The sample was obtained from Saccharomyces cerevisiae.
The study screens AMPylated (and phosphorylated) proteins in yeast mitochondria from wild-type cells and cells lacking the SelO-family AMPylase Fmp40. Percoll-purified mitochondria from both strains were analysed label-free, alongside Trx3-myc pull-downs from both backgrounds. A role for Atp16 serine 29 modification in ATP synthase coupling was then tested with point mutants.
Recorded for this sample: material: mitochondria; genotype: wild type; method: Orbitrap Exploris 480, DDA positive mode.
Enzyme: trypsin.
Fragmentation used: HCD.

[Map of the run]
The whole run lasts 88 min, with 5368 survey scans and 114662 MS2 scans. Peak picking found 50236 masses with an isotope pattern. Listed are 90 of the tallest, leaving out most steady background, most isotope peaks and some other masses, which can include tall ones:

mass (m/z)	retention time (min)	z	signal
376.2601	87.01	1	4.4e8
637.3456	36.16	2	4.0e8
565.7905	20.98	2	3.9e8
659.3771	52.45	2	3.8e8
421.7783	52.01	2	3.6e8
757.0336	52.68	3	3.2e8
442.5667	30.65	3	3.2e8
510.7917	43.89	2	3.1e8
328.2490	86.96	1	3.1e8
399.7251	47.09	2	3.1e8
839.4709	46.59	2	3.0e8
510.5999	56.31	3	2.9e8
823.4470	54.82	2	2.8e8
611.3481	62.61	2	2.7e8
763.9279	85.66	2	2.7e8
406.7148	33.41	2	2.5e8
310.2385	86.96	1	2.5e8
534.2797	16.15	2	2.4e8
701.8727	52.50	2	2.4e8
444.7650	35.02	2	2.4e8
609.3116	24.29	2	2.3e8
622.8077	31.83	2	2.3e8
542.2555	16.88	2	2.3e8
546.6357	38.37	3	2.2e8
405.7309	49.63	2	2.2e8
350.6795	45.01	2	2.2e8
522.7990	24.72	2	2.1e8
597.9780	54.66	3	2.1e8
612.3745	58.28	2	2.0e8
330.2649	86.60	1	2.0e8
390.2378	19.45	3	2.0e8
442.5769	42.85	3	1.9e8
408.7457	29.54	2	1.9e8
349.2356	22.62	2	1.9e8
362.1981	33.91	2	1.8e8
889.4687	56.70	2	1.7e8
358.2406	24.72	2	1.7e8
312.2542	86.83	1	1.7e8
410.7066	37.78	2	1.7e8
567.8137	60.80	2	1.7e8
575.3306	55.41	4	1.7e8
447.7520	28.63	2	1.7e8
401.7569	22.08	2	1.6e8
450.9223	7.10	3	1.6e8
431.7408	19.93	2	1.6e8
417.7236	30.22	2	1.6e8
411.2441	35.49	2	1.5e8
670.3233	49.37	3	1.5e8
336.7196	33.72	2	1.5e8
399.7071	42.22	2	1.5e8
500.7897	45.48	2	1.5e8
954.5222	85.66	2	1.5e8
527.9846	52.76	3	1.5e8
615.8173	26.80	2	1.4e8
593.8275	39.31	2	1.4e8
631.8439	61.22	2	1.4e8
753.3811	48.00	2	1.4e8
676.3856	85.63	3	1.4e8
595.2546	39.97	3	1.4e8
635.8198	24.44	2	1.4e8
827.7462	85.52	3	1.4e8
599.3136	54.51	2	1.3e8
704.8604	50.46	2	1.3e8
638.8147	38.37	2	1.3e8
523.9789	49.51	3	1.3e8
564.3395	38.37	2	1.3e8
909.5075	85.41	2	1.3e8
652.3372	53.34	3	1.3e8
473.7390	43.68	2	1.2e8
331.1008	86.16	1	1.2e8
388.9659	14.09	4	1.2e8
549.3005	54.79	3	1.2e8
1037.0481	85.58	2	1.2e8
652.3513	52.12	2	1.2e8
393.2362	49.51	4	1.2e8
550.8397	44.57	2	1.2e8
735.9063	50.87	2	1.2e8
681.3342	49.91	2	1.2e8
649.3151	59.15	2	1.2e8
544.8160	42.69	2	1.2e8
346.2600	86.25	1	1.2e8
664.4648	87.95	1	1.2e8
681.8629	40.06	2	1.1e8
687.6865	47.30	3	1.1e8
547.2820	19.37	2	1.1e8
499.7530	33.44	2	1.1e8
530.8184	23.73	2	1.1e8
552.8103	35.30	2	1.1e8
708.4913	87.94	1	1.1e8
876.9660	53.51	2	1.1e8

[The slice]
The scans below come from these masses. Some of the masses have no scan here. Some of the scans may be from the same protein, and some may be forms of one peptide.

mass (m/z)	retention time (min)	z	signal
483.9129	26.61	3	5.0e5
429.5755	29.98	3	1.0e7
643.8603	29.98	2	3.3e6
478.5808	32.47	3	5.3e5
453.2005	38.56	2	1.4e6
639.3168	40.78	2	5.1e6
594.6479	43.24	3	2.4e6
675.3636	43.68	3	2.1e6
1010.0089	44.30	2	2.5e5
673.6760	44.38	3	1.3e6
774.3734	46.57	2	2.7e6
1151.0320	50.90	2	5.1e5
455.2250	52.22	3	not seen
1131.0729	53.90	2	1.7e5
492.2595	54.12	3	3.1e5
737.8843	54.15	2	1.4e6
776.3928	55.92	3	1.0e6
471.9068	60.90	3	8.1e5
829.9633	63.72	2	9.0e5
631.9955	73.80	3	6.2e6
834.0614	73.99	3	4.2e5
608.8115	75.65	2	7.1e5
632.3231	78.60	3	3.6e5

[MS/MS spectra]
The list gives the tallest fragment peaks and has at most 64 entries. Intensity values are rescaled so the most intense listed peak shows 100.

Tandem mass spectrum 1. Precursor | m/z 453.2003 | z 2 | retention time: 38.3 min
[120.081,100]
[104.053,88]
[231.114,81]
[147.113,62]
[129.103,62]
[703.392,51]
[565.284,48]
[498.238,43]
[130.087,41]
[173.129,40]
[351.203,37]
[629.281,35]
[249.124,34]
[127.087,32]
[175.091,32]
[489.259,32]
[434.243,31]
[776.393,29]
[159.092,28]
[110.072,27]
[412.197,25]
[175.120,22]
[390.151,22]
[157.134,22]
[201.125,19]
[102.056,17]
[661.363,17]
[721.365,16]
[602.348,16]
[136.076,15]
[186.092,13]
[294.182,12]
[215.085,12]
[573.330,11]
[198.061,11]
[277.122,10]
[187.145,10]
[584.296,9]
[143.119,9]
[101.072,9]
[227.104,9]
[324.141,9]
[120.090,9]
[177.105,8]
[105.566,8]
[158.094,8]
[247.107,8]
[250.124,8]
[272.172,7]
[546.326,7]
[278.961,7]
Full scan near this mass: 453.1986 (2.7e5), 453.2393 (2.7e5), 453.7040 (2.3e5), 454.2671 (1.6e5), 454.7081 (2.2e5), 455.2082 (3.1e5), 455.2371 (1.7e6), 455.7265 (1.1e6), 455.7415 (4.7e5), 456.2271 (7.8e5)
Putative peptide: EFMM[+15.9949]GFK
P(correct): 99%
Annotation:
[120.081,100] immonium F
[104.053,88] immonium M
[231.114,81] none
[147.113,62] y1
[129.103,62] y1-H2O
[703.392,51] none
[565.284,48] y5-CH4SO
[498.238,43] y4
[130.087,41] y1-NH3
[173.129,40] none
[351.203,37] y3
[629.281,35] y5
[249.124,34] a2
[127.087,32] none
[175.091,32] none
[489.259,32] none
[434.243,31] y4-CH4SO
[776.393,29] none
[159.092,28] none
[110.072,27] none
[412.197,25] none
[175.120,22] none
[390.151,22] b3-H2O
[157.134,22] none
[201.125,19] none
[102.056,17] a1
[661.363,17] none
[721.365,16] none
[602.348,16] none
[136.076,15] none
[186.092,13] none
[294.182,12] y2
[215.085,12] none
[573.330,11] none
[198.061,11] none
[277.122,10] b2
[187.145,10] none
[584.296,9] none
[143.119,9] none
[101.072,9] none
[227.104,9] none
[324.141,9] none
[120.090,9] none
[177.105,8] none
[105.566,8] none
[158.094,8] none
[247.107,8] none
[250.124,8] none
[272.172,7] none
[546.326,7] none
[278.961,7] none

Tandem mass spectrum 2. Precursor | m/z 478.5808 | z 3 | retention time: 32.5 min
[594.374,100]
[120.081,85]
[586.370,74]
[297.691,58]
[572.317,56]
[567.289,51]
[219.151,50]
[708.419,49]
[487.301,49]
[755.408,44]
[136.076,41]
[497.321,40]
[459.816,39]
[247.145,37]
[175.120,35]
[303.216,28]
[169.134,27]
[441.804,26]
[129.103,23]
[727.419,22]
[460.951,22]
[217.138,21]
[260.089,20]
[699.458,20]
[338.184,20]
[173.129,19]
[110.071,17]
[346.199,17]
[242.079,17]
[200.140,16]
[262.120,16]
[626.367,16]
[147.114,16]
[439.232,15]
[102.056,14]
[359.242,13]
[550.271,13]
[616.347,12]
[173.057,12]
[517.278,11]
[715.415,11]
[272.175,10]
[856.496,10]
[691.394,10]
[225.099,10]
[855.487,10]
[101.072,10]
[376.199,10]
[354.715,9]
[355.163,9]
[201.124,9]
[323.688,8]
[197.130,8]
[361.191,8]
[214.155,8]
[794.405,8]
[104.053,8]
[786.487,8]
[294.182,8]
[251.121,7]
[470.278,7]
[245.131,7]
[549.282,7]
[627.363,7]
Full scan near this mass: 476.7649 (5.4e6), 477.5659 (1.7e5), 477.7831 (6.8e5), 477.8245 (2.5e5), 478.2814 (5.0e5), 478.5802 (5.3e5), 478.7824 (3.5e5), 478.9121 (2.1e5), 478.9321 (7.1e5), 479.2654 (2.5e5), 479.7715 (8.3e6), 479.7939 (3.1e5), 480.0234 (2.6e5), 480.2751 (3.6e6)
Putative peptide: IMFENNIPGDKR
P(correct): 90%
Annotation:
[594.374,100] none
[120.081,85] immonium F
[586.370,74] none
[297.691,58] none
[572.317,56] y5
[567.289,51] none
[219.151,50] none
[708.419,49] none
[487.301,49] none
[755.408,44] none
[136.076,41] none
[497.321,40] none
[459.816,39] none
[247.145,37] none
[175.120,35] y1
[303.216,28] y2
[169.134,27] none
[441.804,26] none
[129.103,23] none
[727.419,22] none
[460.951,22] none
[217.138,21] a2
[260.089,20] none
[699.458,20] none
[338.184,20] none
[173.129,19] none
[110.071,17] none
[346.199,17] none
[242.079,17] none
[200.140,16] none
[262.120,16] none
[626.367,16] none
[147.114,16] none
[439.232,15] none
[102.056,14] immonium E
[359.242,13] none
[550.271,13] none
[616.347,12] none
[173.057,12] none
[517.278,11] none
[715.415,11] none
[272.175,10] none
[856.496,10] none
[691.394,10] none
[225.099,10] none
[855.487,10] none
[101.072,10] none
[376.199,10] none
[354.715,9] none
[355.163,9] none
[201.124,9] none
[323.688,8] none
[197.130,8] none
[361.191,8] none
[214.155,8] none
[794.405,8] none
[104.053,8] immonium M
[786.487,8] none
[294.182,8] none
[251.121,7] none
[470.278,7] none
[245.131,7] b2
[549.282,7] none
[627.363,7] none

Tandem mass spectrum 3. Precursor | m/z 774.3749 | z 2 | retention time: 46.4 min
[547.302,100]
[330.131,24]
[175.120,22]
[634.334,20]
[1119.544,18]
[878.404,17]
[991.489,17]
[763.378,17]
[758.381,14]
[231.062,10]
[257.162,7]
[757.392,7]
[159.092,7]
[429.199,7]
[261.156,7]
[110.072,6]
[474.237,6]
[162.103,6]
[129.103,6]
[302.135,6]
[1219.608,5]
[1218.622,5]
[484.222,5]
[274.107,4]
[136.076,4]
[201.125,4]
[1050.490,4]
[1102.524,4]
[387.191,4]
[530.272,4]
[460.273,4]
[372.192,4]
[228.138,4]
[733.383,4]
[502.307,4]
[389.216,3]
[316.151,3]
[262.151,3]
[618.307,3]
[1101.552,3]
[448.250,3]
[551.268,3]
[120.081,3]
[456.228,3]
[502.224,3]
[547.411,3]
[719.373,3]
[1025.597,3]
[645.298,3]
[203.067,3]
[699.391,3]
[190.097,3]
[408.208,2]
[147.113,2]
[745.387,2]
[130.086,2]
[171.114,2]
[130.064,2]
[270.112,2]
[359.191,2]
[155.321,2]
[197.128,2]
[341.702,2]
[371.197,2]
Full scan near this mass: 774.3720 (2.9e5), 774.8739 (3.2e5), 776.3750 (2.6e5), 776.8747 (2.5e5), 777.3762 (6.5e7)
Putative peptide: DDVVQLDEPQFSR
P(correct): 99%
Annotation:
[547.302,100] none
[330.131,24] b3
[175.120,22] y1
[634.334,20] y5
[1119.544,18] y9
[878.404,17] y7
[991.489,17] y8
[763.378,17] y6
[758.381,14] none
[231.062,10] b2
[257.162,7] none
[757.392,7] none
[159.092,7] none
[429.199,7] b4
[261.156,7] none
[110.072,6] none
[474.237,6] none
[162.103,6] none
[129.103,6] none
[302.135,6] a3
[1219.608,5] none
[1218.622,5] y10
[484.222,5] none
[274.107,4] none
[136.076,4] none
[201.125,4] none
[1050.490,4] none
[1102.524,4] y9-NH3
[387.191,4] none
[530.272,4] none
[460.273,4] none
[372.192,4] none
[228.138,4] none
[733.383,4] none
[502.307,4] none
[389.216,3] none
[316.151,3] none
[262.151,3] y2
[618.307,3] none
[1101.552,3] none
[448.250,3] none
[551.268,3] y9-H2O++
[120.081,3] immonium F
[456.228,3] none
[502.224,3] none
[547.411,3] none
[719.373,3] none
[1025.597,3] none
[645.298,3] none
[203.067,3] a2
[699.391,3] none
[190.097,3] none
[408.208,2] none
[147.113,2] none
[745.387,2] none
[130.086,2] none
[171.114,2] none
[130.064,2] none
[270.112,2] none
[359.191,2] none
[155.321,2] none
[197.128,2] none
[341.702,2] none
[371.197,2] none

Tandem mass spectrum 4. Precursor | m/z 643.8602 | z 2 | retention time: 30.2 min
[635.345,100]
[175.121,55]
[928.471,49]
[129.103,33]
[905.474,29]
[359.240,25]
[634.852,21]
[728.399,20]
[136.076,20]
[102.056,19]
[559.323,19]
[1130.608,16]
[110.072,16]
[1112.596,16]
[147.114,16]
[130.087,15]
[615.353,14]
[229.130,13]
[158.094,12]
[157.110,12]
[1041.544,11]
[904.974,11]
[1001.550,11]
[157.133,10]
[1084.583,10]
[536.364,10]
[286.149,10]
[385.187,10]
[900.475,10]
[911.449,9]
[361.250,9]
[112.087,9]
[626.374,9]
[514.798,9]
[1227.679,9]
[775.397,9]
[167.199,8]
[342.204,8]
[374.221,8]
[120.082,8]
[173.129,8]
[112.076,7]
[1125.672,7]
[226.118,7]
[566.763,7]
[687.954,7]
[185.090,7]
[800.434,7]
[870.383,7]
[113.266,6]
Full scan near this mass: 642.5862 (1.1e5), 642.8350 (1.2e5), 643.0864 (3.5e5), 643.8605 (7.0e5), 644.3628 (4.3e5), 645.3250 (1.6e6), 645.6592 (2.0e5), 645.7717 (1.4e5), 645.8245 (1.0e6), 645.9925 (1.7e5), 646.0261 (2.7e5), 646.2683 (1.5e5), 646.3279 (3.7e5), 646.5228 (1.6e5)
Putative peptide: RELLSEAEIAR
P(correct): 99%
Annotation:
[635.345,100] precursor-NH3++
[175.121,55] y1
[928.471,49] b8
[129.103,33] none
[905.474,29] none
[359.240,25] y3
[634.852,21] precursor-H2O++
[728.399,20] b6
[136.076,20] none
[102.056,19] immonium E
[559.323,19] y5
[1130.608,16] y10
[110.072,16] none
[1112.596,16] b10
[147.114,16] none
[130.087,15] none
[615.353,14] none
[229.130,13] y2-NH3
[158.094,12] y1-NH3
[157.110,12] y1-H2O
[1041.544,11] b9
[904.974,11] none
[1001.550,11] y9
[157.133,10] none
[1084.583,10] none
[536.364,10] none
[286.149,10] b2
[385.187,10] none
[900.475,10] a8
[911.449,9] b8-NH3
[361.250,9] none
[112.087,9] immonium R-NH3
[626.374,9] none
[514.798,9] none
[1227.679,9] none
[775.397,9] y7
[167.199,8] none
[342.204,8] none
[374.221,8] none
[120.082,8] none
[173.129,8] none
[112.076,7] none
[1125.672,7] none
[226.118,7] none
[566.763,7] none
[687.954,7] none
[185.090,7] none
[800.434,7] none
[870.383,7] none
[113.266,6] none

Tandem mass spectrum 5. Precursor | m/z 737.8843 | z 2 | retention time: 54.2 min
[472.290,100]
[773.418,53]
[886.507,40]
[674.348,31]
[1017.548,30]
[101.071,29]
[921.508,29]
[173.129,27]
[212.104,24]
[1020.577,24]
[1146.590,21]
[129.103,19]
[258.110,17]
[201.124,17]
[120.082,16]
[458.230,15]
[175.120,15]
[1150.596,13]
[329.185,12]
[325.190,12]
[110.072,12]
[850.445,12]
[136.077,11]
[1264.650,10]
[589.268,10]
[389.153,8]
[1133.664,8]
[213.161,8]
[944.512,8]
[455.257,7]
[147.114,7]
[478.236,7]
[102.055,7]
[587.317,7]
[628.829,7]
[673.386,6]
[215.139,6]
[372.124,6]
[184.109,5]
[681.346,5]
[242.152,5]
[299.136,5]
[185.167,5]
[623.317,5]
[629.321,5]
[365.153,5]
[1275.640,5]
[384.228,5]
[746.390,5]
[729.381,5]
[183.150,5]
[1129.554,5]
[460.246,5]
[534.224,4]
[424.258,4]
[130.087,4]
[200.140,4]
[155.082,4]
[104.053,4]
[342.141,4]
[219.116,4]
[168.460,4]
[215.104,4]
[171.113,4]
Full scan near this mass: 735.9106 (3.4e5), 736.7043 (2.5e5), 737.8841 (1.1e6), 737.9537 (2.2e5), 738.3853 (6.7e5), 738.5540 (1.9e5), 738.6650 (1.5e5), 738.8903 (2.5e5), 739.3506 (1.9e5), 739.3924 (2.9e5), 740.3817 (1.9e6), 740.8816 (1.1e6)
Putative peptide: SLQEMIVSDPSLR
P(correct): 99%
Annotation:
[472.290,100] y4
[773.418,53] y7
[886.507,40] y8
[674.348,31] y6
[1017.548,30] y9
[101.071,29] immonium Q
[921.508,29] none
[173.129,27] a2
[212.104,24] none
[1020.577,24] none
[1146.590,21] y10
[129.103,19] none
[258.110,17] internal QE
[201.124,17] b2
[120.082,16] none
[458.230,15] b4
[175.120,15] y1
[1150.596,13] none
[329.185,12] b3
[325.190,12] none
[110.072,12] none
[850.445,12] none
[136.077,11] none
[1264.650,10] none
[589.268,10] b5
[389.153,8] internal QEM
[1133.664,8] none
[213.161,8] internal IV
[944.512,8] none
[455.257,7] none
[147.114,7] none
[478.236,7] none
[102.055,7] immonium E
[587.317,7] y5
[628.829,7] y11-H2O++
[673.386,6] none
[215.139,6] none
[372.124,6] none
[184.109,5] none
[681.346,5] none
[242.152,5] internal LQ
[299.136,5] none
[185.167,5] internal IV-CO
[623.317,5] none
[629.321,5] y11-NH3++
[365.153,5] none
[1275.640,5] none
[384.228,5] none
[746.390,5] none
[729.381,5] precursor-NH3++
[183.150,5] none
[1129.554,5] y10-NH3
[460.246,5] none
[534.224,4] none
[424.258,4] none
[130.087,4] none
[200.140,4] none
[155.082,4] none
[104.053,4] immonium M
[342.141,4] none
[219.116,4] none
[168.460,4] none
[215.104,4] none
[171.113,4] none

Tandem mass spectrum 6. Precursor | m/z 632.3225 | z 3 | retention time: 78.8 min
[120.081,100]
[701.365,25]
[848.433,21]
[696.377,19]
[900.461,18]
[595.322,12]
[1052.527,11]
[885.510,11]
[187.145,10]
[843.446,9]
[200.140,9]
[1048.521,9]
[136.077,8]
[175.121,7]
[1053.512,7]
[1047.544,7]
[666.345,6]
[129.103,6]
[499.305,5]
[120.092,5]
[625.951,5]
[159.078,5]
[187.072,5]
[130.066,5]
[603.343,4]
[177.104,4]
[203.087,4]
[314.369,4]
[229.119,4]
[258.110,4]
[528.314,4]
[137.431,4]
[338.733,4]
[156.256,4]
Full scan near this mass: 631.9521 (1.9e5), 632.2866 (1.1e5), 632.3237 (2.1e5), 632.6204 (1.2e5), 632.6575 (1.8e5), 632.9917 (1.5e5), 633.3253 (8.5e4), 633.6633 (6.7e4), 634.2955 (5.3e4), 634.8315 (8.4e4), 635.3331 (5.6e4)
Putative peptide: RQTISN[+0.9840]FFGFTSSFVR
P(correct): 98%
Annotation:
[120.081,100] immonium F
[701.365,25] b6
[848.433,21] b7
[696.377,19] y6
[900.461,18] y8
[595.322,12] y5
[1052.527,11] b9
[885.510,11] none
[187.145,10] none
[843.446,9] y7
[200.140,9] none
[1048.521,9] none
[136.077,8] none
[175.121,7] y1
[1053.512,7] none
[1047.544,7] y9
[666.345,6] none
[129.103,6] none
[499.305,5] b4
[120.092,5] none
[625.951,5] none
[159.078,5] none
[187.072,5] none
[130.066,5] none
[603.343,4] none
[177.104,4] none
[203.087,4] none
[314.369,4] none
[229.119,4] none
[258.110,4] none
[528.314,4] none
[137.431,4] none
[338.733,4] none
[156.256,4] none

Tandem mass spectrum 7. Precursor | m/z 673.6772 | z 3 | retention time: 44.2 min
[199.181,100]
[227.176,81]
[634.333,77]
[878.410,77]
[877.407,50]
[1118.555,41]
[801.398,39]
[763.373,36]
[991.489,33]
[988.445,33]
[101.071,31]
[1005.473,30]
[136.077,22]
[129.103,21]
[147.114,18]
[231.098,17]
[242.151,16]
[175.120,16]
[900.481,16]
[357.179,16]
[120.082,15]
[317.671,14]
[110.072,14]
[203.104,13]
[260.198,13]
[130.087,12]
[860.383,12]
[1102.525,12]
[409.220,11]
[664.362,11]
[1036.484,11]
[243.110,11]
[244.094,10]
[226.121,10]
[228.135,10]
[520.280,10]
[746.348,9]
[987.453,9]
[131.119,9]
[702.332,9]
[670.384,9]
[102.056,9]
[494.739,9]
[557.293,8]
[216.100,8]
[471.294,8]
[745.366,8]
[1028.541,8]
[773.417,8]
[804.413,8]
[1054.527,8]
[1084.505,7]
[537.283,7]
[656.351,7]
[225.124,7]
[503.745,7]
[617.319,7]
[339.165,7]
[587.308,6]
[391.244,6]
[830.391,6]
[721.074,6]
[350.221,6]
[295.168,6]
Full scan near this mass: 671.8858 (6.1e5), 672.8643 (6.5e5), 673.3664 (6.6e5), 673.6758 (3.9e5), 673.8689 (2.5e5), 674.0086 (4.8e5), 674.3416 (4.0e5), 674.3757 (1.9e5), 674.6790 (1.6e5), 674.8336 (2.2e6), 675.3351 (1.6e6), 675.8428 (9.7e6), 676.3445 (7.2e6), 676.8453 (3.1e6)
Compared with scan 3, this peptide measures about 471.27 Da heavier. Recurring here: scan 3's y1, y5, y6, y7 and y8. Moved by the same mass: scan 3's b2 to 702.332 (b6 here), b3 to 801.398 (b7 here), b4 to 900.481 (b8 here).
Putative peptide: TEIKDDVVQLDEPQFSR
P(correct): 99%
Annotation:
[199.181,100] none
[227.176,81] none
[634.333,77] y5
[878.410,77] y7
[877.407,50] none
[1118.555,41] none
[801.398,39] b7
[763.373,36] y6
[991.489,33] y8
[988.445,33] none
[101.071,31] immonium Q
[1005.473,30] none
[136.077,22] none
[129.103,21] none
[147.114,18] none
[231.098,17] b2
[242.151,16] none
[175.120,16] y1
[900.481,16] b8
[357.179,16] internal QLD
[120.082,15] immonium F
[317.671,14] y5++
[110.072,14] none
[203.104,13] a2
[260.198,13] none
[130.087,12] none
[860.383,12] y7-H2O
[1102.525,12] y9-NH3
[409.220,11] y3
[664.362,11] none
[1036.484,11] none
[243.110,11] none
[244.094,10] none
[226.121,10] none
[228.135,10] none
[520.280,10] none
[746.348,9] y6-NH3
[987.453,9] none
[131.119,9] none
[702.332,9] b6
[670.384,9] none
[102.056,9] immonium E
[494.739,9] none
[557.293,8] none
[216.100,8] none
[471.294,8] none
[745.366,8] y6-H2O
[1028.541,8] b9
[773.417,8] none
[804.413,8] none
[1054.527,8] none
[1084.505,7] none
[537.283,7] y4
[656.351,7] none
[225.124,7] none
[503.745,7] none
[617.319,7] y5-NH3
[339.165,7] none
[587.308,6] b5
[391.244,6] none
[830.391,6] none
[721.074,6] none
[350.221,6] none
[295.168,6] none

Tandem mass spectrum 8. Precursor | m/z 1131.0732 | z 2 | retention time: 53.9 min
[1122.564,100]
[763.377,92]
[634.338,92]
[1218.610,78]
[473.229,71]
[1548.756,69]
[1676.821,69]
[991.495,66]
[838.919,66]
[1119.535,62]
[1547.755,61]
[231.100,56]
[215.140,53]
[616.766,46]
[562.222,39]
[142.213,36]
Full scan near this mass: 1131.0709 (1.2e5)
Relative to scan 7, this peptide measures about 242.12 Da heavier. Recurring here: scan 7's y5, y6 and y8. Shifted by that mass: that scan's b2 to 473.229 (b4 here).
Putative peptide: ELTEIKDDVVQLDEPQFSR
P(correct): 90%
Annotation:
[1122.564,100] precursor-NH3++
[763.377,92] y6
[634.338,92] y5
[1218.610,78] y10
[473.229,71] b4
[1548.756,69] y13 isotope
[1676.821,69] none
[991.495,66] y8
[838.919,66] none
[1119.535,62] y9
[1547.755,61] y13
[231.100,56] internal TE
[215.140,53] a2
[616.766,46] none
[562.222,39] none
[142.213,36] none

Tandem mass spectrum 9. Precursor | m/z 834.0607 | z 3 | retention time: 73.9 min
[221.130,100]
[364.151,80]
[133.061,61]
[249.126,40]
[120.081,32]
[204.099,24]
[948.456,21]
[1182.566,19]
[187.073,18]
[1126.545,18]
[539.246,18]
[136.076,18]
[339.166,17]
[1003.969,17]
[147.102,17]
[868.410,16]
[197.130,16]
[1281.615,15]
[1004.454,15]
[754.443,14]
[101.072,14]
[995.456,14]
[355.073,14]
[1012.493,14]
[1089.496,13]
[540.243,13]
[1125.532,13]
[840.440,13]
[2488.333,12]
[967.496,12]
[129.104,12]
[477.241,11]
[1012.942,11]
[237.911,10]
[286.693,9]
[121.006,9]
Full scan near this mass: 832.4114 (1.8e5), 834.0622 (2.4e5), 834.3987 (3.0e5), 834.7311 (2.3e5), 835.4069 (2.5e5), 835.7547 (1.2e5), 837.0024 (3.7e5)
Putative peptide: TFDLQSDANNILAQGEKDAAATAN, carrying a sodium ion in place of a proton (+21.982 Da) at an undetermined site
P(correct): 40%
Annotation:
[221.130,100] a2
[364.151,80] b3
[133.061,61] y1
[249.126,40] b2
[120.081,32] immonium F
[204.099,24] y2
[948.456,21] y19++
[1182.566,19] none
[187.073,18] y2-NH3
[1126.545,18] y22++
[539.246,18] none
[136.076,18] none
[339.166,17] none
[1003.969,17] y20-NH3++
[147.102,17] none
[868.410,16] none
[197.130,16] none
[1281.615,15] y13
[1004.454,15] none
[754.443,14] none
[101.072,14] immonium Q
[995.456,14] none
[355.073,14] none
[1012.493,14] y20++
[1089.496,13] b21-H2O++
[540.243,13] y11-H2O++
[1125.532,13] none
[840.440,13] none
[2488.333,12] none
[967.496,12] none
[129.104,12] none
[477.241,11] b4
[1012.942,11] none
[237.911,10] none
[286.693,9] none
[121.006,9] none

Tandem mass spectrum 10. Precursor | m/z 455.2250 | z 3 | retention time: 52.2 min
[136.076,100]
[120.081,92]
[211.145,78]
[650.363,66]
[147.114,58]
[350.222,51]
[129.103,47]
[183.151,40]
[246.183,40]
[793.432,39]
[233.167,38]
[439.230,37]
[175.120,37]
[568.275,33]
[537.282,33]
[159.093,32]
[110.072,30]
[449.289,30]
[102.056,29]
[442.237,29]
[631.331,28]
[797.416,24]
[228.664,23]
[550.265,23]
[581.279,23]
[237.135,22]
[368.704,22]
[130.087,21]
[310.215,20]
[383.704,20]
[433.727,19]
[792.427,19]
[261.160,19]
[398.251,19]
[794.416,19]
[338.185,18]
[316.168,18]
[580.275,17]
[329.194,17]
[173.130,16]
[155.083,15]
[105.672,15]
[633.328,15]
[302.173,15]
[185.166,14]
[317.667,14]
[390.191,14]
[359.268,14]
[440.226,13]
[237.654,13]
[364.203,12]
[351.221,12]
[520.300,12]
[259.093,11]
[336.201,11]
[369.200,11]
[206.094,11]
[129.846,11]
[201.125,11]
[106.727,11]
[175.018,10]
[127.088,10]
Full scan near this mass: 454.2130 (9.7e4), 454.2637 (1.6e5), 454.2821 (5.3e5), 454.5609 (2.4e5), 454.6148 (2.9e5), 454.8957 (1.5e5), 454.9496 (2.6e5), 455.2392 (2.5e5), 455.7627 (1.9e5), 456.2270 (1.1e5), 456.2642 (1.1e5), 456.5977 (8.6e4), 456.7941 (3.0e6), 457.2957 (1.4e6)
Putative peptide: none found

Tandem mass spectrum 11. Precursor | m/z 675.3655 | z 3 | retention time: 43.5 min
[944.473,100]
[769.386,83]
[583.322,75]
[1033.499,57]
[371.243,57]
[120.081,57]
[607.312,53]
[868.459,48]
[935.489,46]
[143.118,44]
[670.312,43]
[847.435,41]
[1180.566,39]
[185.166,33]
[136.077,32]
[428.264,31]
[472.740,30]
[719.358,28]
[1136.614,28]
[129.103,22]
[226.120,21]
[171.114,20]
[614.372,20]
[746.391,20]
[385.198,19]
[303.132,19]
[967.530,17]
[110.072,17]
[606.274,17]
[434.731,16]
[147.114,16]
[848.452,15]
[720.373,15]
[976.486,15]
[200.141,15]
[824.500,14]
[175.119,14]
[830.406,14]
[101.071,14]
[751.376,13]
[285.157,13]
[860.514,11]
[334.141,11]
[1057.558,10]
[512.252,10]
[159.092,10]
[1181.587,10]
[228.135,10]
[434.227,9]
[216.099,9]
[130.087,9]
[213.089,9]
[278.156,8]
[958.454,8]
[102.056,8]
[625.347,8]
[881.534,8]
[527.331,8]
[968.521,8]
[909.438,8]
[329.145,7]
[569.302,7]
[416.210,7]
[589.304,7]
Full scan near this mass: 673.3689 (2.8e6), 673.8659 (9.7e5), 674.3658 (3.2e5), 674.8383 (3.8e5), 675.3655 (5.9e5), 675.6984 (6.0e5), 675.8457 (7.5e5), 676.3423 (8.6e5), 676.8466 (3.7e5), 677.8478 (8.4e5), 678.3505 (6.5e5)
Putative peptide: THTSTAAVVVLPQIGDESAK
P(correct): 90%
Annotation:
[944.473,100] y9
[769.386,83] b8
[583.322,75] none
[1033.499,57] none
[371.243,57] none
[120.081,57] none
[607.312,53] none
[868.459,48] b9
[935.489,46] none
[143.118,44] none
[670.312,43] b7
[847.435,41] none
[1180.566,39] none
[185.166,33] none
[136.077,32] none
[428.264,31] none
[472.740,30] y9++
[719.358,28] y7
[1136.614,28] none
[129.103,22] y1-H2O
[226.120,21] none
[171.114,20] none
[614.372,20] none
[746.391,20] none
[385.198,19] b8++
[303.132,19] none
[967.530,17] b10
[110.072,17] immonium H
[606.274,17] y6
[434.731,16] b9++
[147.114,16] y1
[848.452,15] none
[720.373,15] none
[976.486,15] none
[200.141,15] y2-H2O
[824.500,14] none
[175.119,14] none
[830.406,14] none
[101.071,14] immonium Q
[751.376,13] b8-H2O
[285.157,13] none
[860.514,11] none
[334.141,11] none
[1057.558,10] y10
[512.252,10] none
[159.092,10] none
[1181.587,10] none
[228.135,10] none
[434.227,9] y4
[216.099,9] none
[130.087,9] y1-NH3
[213.089,9] none
[278.156,8] none
[958.454,8] none
[102.056,8] immonium E
[625.347,8] none
[881.534,8] none
[527.331,8] none
[968.521,8] none
[909.438,8] none
[329.145,7] none
[569.302,7] none
[416.210,7] y4-H2O
[589.304,7] none

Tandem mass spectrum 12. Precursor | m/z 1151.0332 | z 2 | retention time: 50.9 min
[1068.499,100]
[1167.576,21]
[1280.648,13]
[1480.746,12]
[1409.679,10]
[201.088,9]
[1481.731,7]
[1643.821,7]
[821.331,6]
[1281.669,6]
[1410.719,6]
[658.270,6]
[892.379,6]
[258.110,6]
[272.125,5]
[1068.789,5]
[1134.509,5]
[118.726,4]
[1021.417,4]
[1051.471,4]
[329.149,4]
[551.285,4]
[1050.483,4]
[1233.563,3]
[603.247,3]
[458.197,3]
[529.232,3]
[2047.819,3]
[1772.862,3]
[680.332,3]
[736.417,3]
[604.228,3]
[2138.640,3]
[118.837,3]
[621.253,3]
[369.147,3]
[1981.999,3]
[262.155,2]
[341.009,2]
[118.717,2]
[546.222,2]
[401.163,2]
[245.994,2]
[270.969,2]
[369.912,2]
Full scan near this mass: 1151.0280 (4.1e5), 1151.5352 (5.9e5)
Putative peptide: AEAEQEYAELVPQYETTSSR
P(correct): 99%
Annotation:
[1068.499,100] y9
[1167.576,21] y10
[1280.648,13] y11
[1480.746,12] y13
[1409.679,10] y12
[201.088,9] b2
[1481.731,7] none
[1643.821,7] y14
[821.331,6] b7
[1281.669,6] none
[1410.719,6] none
[658.270,6] b6
[892.379,6] b8
[258.110,6] internal EQ
[272.125,5] b3
[1068.789,5] none
[1134.509,5] b10
[118.726,4] none
[1021.417,4] b9
[1051.471,4] y9-NH3
[329.149,4] internal AEQ
[551.285,4] y5
[1050.483,4] y9-H2O
[1233.563,3] b11
[603.247,3] none
[458.197,3] none
[529.232,3] b5
[2047.819,3] none
[1772.862,3] y15
[680.332,3] y6
[736.417,3] none
[604.228,3] none
[2138.640,3] none
[118.837,3] none
[621.253,3] none
[369.147,3] none
[1981.999,3] none
[262.155,2] y2
[341.009,2] none
[118.717,2] none
[546.222,2] none
[401.163,2] b4
[245.994,2] none
[270.969,2] none
[369.912,2] none

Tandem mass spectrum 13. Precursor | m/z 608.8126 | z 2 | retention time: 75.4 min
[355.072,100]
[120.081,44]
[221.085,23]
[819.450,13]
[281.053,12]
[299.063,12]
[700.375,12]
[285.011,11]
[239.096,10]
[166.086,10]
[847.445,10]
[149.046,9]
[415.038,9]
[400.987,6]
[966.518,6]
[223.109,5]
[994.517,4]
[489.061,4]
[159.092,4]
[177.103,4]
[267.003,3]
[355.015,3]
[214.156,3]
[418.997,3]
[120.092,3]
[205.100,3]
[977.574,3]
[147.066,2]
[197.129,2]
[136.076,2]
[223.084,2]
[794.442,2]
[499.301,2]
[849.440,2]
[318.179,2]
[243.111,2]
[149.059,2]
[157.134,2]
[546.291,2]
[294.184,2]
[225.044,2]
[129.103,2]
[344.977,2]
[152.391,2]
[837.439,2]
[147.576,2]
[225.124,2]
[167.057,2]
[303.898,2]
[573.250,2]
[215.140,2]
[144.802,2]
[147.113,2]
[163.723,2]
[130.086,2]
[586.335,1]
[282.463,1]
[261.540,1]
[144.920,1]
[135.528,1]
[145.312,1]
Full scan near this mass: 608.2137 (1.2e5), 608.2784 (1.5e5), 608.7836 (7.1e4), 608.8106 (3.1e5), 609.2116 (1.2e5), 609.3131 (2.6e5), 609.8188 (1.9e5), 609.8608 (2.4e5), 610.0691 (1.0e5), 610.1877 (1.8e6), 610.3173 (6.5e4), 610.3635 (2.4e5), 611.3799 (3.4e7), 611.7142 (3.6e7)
Putative peptide: RQTISNFFGF
P(correct): 90%
Annotation:
[355.072,100] none
[120.081,44] immonium F
[221.085,23] none
[819.450,13] a7
[281.053,12] none
[299.063,12] none
[700.375,12] b6
[285.011,11] none
[239.096,10] none
[166.086,10] y1
[847.445,10] b7
[149.046,9] none
[415.038,9] none
[400.987,6] none
[966.518,6] a8
[223.109,5] y2
[994.517,4] b8
[489.061,4] none
[159.092,4] none
[177.103,4] none
[267.003,3] none
[355.015,3] none
[214.156,3] none
[418.997,3] none
[120.092,3] none
[205.100,3] y2-H2O
[977.574,3] none
[147.066,2] none
[197.129,2] none
[136.076,2] none
[223.084,2] none
[794.442,2] none
[499.301,2] b4
[849.440,2] none
[318.179,2] none
[243.111,2] none
[149.059,2] none
[157.134,2] none
[546.291,2] none
[294.184,2] none
[225.044,2] none
[129.103,2] none
[344.977,2] none
[152.391,2] none
[837.439,2] none
[147.576,2] none
[225.124,2] none
[167.057,2] none
[303.898,2] none
[573.250,2] none
[215.140,2] none
[144.802,2] none
[147.113,2] none
[163.723,2] none
[130.086,2] none
[586.335,1] b5
[282.463,1] none
[261.540,1] none
[144.920,1] none
[135.528,1] none
[145.312,1] none

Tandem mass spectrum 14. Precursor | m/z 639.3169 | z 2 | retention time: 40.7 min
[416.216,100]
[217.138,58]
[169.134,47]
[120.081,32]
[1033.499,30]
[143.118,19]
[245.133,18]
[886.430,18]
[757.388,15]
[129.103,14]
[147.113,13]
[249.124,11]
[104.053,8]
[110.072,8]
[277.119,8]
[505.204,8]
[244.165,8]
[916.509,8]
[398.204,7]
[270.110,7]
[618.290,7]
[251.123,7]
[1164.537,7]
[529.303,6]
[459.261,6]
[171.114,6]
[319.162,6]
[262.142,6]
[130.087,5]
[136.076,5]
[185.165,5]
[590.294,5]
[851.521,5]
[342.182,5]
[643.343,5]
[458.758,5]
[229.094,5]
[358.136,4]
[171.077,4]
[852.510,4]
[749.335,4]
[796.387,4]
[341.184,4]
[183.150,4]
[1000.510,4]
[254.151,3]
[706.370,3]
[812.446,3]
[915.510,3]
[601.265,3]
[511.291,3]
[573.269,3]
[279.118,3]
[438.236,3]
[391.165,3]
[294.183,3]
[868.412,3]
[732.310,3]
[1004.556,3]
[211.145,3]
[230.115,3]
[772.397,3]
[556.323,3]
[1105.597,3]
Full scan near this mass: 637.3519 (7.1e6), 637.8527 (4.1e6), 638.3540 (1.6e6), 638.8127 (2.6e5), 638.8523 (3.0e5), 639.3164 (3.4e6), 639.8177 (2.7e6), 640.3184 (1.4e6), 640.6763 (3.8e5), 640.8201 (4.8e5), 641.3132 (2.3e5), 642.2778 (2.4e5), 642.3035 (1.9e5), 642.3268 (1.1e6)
Against scan 2, this peptide measures about 156.10 Da lighter. The peaks in common include that scan's b2. Shifted by that mass: scan 2's y2 to 147.113 (y1 here), y5 to 416.216 (y4 here).
Putative peptide: IMFENNIPGDK
P(correct): 99%
Annotation:
[416.216,100] y4
[217.138,58] a2
[169.134,47] none
[120.081,32] immonium F
[1033.499,30] y9
[143.118,19] none
[245.133,18] b2
[886.430,18] y8
[757.388,15] y7
[129.103,14] y1-H2O
[147.113,13] y1
[249.124,11] internal FE-CO
[104.053,8] immonium M
[110.072,8] none
[277.119,8] internal FE
[505.204,8] internal FENN
[244.165,8] none
[916.509,8] none
[398.204,7] y4-H2O
[270.110,7] internal PGD
[618.290,7] none
[251.123,7] internal MF-CO
[1164.537,7] y10
[529.303,6] y5
[459.261,6] none
[171.114,6] none
[319.162,6] y3
[262.142,6] y2
[130.087,5] y1-NH3
[136.076,5] none
[185.165,5] none
[590.294,5] none
[851.521,5] none
[342.182,5] none
[643.343,5] y6
[458.758,5] none
[229.094,5] internal NN
[358.136,4] internal ENN
[171.077,4] none
[852.510,4] none
[749.335,4] b6
[796.387,4] none
[341.184,4] none
[183.150,4] internal IP-CO
[1000.510,4] none
[254.151,3] none
[706.370,3] none
[812.446,3] none
[915.510,3] none
[601.265,3] none
[511.291,3] y5-H2O
[573.269,3] none
[279.118,3] internal MF
[438.236,3] none
[391.165,3] internal FEN
[294.183,3] none
[868.412,3] y8-H2O
[732.310,3] b6-NH3
[1004.556,3] none
[211.145,3] internal IP
[230.115,3] none
[772.397,3] none
[556.323,3] none
[1105.597,3] none

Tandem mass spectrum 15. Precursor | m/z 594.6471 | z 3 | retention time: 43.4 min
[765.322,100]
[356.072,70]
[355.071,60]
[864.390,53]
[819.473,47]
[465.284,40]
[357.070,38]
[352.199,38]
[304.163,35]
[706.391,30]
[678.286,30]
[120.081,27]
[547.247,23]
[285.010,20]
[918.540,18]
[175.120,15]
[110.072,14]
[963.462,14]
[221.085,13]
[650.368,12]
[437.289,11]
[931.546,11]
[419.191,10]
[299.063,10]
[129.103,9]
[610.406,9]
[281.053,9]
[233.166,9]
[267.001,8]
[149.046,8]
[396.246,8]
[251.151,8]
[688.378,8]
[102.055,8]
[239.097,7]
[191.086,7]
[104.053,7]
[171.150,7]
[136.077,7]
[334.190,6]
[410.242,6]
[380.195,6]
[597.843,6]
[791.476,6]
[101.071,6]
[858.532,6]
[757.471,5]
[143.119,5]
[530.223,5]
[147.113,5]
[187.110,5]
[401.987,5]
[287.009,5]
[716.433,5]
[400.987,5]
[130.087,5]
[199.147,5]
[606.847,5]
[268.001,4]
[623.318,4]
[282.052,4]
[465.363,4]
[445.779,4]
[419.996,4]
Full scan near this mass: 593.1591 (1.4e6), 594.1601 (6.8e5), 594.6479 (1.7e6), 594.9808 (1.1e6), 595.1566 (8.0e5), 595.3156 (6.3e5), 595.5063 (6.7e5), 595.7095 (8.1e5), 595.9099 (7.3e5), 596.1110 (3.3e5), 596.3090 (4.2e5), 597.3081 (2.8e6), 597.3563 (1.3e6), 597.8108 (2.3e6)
Putative peptide: LTHIPSGIVVSMQDER
P(correct): 99%
Annotation:
[765.322,100] y6
[356.072,70] none
[355.071,60] none
[864.390,53] y7
[819.473,47] b8
[465.284,40] b4
[357.070,38] none
[352.199,38] b3
[304.163,35] y2
[706.391,30] b7
[678.286,30] y5
[120.081,27] none
[547.247,23] y4
[285.010,20] none
[918.540,18] b9
[175.120,15] y1
[110.072,14] immonium H
[963.462,14] y8
[221.085,13] none
[650.368,12] none
[437.289,11] a4
[931.546,11] none
[419.191,10] y3
[299.063,10] none
[129.103,9] none
[610.406,9] none
[281.053,9] none
[233.166,9] none
[267.001,8] none
[149.046,8] none
[396.246,8] none
[251.151,8] internal HI
[688.378,8] b7-H2O
[102.055,8] immonium E
[239.097,7] none
[191.086,7] none
[104.053,7] immonium M
[171.150,7] internal VV-CO
[136.077,7] none
[334.190,6] b3-H2O
[410.242,6] b8++
[380.195,6] none
[597.843,6] none
[791.476,6] a8
[101.071,6] immonium Q
[858.532,6] none
[757.471,5] none
[143.119,5] none
[530.223,5] y4-NH3
[147.113,5] none
[187.110,5] internal VS
[401.987,5] none
[287.009,5] none
[716.433,5] none
[400.987,5] none
[130.087,5] none
[199.147,5] internal VV
[606.847,5] none
[268.001,4] none
[623.318,4] none
[282.052,4] none
[465.363,4] none
[445.779,4] none
[419.996,4] none

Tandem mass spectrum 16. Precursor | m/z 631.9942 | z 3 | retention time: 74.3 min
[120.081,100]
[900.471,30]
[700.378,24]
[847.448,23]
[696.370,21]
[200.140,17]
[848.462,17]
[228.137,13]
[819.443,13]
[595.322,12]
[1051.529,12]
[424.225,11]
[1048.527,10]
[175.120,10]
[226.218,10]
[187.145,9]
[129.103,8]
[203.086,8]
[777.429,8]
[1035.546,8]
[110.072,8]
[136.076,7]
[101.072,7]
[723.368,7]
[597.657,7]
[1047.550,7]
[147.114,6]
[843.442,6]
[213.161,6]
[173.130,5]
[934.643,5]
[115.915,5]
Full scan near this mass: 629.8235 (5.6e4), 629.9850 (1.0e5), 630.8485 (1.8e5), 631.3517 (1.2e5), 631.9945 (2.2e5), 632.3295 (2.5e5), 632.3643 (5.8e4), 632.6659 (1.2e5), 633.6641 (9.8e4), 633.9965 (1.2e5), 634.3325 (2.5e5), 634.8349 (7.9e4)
Relative to scan 6, the neutral mass is about 0.98 Da lighter. Shared peaks include that scan's y1, y5, y6, y7, y8 and y9. Moved by the same mass: that scan's b6 to 700.378, b7 to 847.448, b9 to 1051.529.
Putative peptide: RQTISNFFGFTSSFVR
P(correct): 90%
Annotation:
[120.081,100] immonium F
[900.471,30] y8
[700.378,24] b6
[847.448,23] b7
[696.370,21] y6
[200.140,17] none
[848.462,17] none
[228.137,13] none
[819.443,13] none
[595.322,12] y5
[1051.529,12] b9
[424.225,11] b7++
[1048.527,10] none
[175.120,10] y1
[226.218,10] none
[187.145,9] none
[129.103,8] none
[203.086,8] none
[777.429,8] none
[1035.546,8] none
[110.072,8] none
[136.076,7] none
[101.072,7] immonium Q
[723.368,7] none
[597.657,7] none
[1047.550,7] y9
[147.114,6] none
[843.442,6] y7
[213.161,6] none
[173.130,5] none
[934.643,5] none
[115.915,5] none

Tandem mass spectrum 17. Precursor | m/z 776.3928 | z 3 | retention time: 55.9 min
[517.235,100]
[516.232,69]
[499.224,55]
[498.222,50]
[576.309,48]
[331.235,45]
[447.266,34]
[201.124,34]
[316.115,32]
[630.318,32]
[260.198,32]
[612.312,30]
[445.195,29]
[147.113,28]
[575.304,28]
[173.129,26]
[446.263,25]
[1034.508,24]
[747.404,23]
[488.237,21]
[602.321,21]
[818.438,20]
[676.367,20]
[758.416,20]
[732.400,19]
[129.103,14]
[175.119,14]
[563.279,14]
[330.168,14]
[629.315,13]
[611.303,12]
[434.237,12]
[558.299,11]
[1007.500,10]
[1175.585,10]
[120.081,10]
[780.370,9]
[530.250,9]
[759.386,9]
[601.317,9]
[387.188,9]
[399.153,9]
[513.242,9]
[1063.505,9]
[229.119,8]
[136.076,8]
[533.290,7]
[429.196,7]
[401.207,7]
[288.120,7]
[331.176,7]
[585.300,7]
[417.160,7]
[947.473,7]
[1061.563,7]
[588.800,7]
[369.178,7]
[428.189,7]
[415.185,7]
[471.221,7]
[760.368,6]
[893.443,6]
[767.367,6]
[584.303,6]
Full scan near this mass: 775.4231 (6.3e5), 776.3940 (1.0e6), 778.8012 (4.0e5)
Putative peptide: ATNGGSHGVINVSVSEAAIEASTR
P(correct): 90%
Annotation:
[517.235,100] none
[516.232,69] none
[499.224,55] none
[498.222,50] none
[576.309,48] none
[331.235,45] none
[447.266,34] none
[201.124,34] none
[316.115,32] none
[630.318,32] none
[260.198,32] none
[612.312,30] none
[445.195,29] none
[147.113,28] none
[575.304,28] none
[173.129,26] none
[446.263,25] none
[1034.508,24] y10
[747.404,23] y7
[488.237,21] none
[602.321,21] none
[818.438,20] y8
[676.367,20] y6
[758.416,20] none
[732.400,19] none
[129.103,14] none
[175.119,14] y1
[563.279,14] y5
[330.168,14] y6-NH3++
[629.315,13] none
[611.303,12] none
[434.237,12] y4
[558.299,11] y11-H2O++
[1007.500,10] none
[1175.585,10] none
[120.081,10] none
[780.370,9] none
[530.250,9] none
[759.386,9] none
[601.317,9] none
[387.188,9] none
[399.153,9] none
[513.242,9] none
[1063.505,9] none
[229.119,8] none
[136.076,8] none
[533.290,7] none
[429.196,7] none
[401.207,7] y8-NH3++
[288.120,7] none
[331.176,7] none
[585.300,7] none
[417.160,7] none
[947.473,7] y9
[1061.563,7] none
[588.800,7] b13-H2O++
[369.178,7] none
[428.189,7] none
[415.185,7] none
[471.221,7] none
[760.368,6] none
[893.443,6] none
[767.367,6] none
[584.303,6] none

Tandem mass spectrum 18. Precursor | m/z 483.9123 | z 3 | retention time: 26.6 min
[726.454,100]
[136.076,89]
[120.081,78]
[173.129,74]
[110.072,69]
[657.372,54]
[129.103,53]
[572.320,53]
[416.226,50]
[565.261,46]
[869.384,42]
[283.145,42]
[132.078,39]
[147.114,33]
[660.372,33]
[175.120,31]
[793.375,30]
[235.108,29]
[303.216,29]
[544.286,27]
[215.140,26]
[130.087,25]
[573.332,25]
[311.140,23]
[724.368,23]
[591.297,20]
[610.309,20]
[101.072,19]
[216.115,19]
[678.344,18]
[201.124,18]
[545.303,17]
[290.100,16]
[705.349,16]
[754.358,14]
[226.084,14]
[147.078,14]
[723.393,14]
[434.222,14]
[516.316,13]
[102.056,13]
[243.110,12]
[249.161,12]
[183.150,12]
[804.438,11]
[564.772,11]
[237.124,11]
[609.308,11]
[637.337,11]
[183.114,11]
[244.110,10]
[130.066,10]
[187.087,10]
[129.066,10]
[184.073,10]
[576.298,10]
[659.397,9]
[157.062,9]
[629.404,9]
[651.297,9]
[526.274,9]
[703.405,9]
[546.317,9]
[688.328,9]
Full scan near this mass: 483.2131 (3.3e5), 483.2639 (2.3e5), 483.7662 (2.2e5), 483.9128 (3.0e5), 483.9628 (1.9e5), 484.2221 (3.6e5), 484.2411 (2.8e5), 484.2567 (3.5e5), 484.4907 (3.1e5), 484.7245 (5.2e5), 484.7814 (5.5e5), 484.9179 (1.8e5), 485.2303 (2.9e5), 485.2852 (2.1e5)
Relative to scan 2, this peptide measures about 15.99 Da heavier. Shared peaks include scan 2's y1, y2 and y5.
Putative peptide: IM[+15.9949]FENNIPGDKR
P(correct): 90%
Annotation:
[726.454,100] none
[136.076,89] none
[120.081,78] immonium F
[173.129,74] none
[110.072,69] none
[657.372,54] none
[129.103,53] none
[572.320,53] y5
[416.226,50] none
[565.261,46] none
[869.384,42] none
[283.145,42] none
[132.078,39] none
[147.114,33] none
[660.372,33] none
[175.120,31] y1
[793.375,30] none
[235.108,29] none
[303.216,29] y2
[544.286,27] none
[215.140,26] none
[130.087,25] none
[573.332,25] none
[311.140,23] none
[724.368,23] none
[591.297,20] none
[610.309,20] none
[101.072,19] none
[216.115,19] none
[678.344,18] none
[201.124,18] none
[545.303,17] none
[290.100,16] none
[705.349,16] none
[754.358,14] none
[226.084,14] none
[147.078,14] none
[723.393,14] none
[434.222,14] none
[516.316,13] none
[102.056,13] immonium E
[243.110,12] none
[249.161,12] none
[183.150,12] none
[804.438,11] none
[564.772,11] none
[237.124,11] none
[609.308,11] none
[637.337,11] none
[183.114,11] none
[244.110,10] none
[130.066,10] none
[187.087,10] none
[129.066,10] none
[184.073,10] none
[576.298,10] none
[659.397,9] none
[157.062,9] none
[629.404,9] none
[651.297,9] none
[526.274,9] none
[703.405,9] none
[546.317,9] none
[688.328,9] none

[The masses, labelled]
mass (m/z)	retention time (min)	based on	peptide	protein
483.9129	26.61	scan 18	IM[+15.9949]FENNIPGDKR	MRP21
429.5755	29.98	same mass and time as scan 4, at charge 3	RELLSEAEIAR	MRP21
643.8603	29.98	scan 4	RELLSEAEIAR	MRP21
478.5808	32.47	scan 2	IMFENNIPGDKR	MRP21
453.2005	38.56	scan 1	EFMM[+15.9949]GFK	MRP21
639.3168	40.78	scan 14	IMFENNIPGDK	MRP21
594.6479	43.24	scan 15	LTHIPSGIVVSMQDER	MRF1
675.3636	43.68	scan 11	THTSTAAVVVLPQIGDESAK	MRF1
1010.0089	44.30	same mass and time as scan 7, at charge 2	TEIKDDVVQLDEPQFSR	TOM22
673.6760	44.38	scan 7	TEIKDDVVQLDEPQFSR	TOM22
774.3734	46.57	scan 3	DDVVQLDEPQFSR	TOM22
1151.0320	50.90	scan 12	AEAEQEYAELVPQYETTSSR	MRF1
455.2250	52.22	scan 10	no label	-
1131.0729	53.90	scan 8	ELTEIKDDVVQLDEPQFSR	TOM22
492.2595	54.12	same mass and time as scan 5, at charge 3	SLQEMIVSDPSLR	MRF1
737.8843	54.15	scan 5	SLQEMIVSDPSLR	MRF1
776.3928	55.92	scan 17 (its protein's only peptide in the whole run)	ATNGGSHGVINVSVSEAAIEASTR	ADH5 (rests on one peptide)
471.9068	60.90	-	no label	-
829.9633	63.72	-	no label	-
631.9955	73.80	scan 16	RQTISNFFGFTSSFVR	TOM22
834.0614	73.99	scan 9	TFDLQSDANNILAQGEKDAAATAN, carrying a sodium ion in place of a proton (+21.982 Da) at an undetermined site (only a guess)	TOM22, if the peptide is right
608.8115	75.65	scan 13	RQTISNFFGF	TOM22
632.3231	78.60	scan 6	RQTISN[+0.9840]FFGFTSSFVR	TOM22

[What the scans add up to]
- Scans 1, 2, 4, 14 and 18: 4 peptides of Small ribosomal subunit protein bS21m (MRP21, P38175). These scans cover residues 80-90, 123-134 and 157-163 of its 177 residues.
- Scans 3, 6, 7, 8, 13 and 16: 5 peptides of Mitochondrial import receptor subunit TOM22 (TOM22, P49334). These scans cover residues 3-21 and 74-89 of its 152 residues. Scan 9 may belong here too.
- Scans 5, 11, 12 and 15: 4 peptides of Peptide chain release factor 1, mitochondrial (MRF1, P30775). These scans cover residues 107-139, 241-260 and 298-313 of its 413 residues.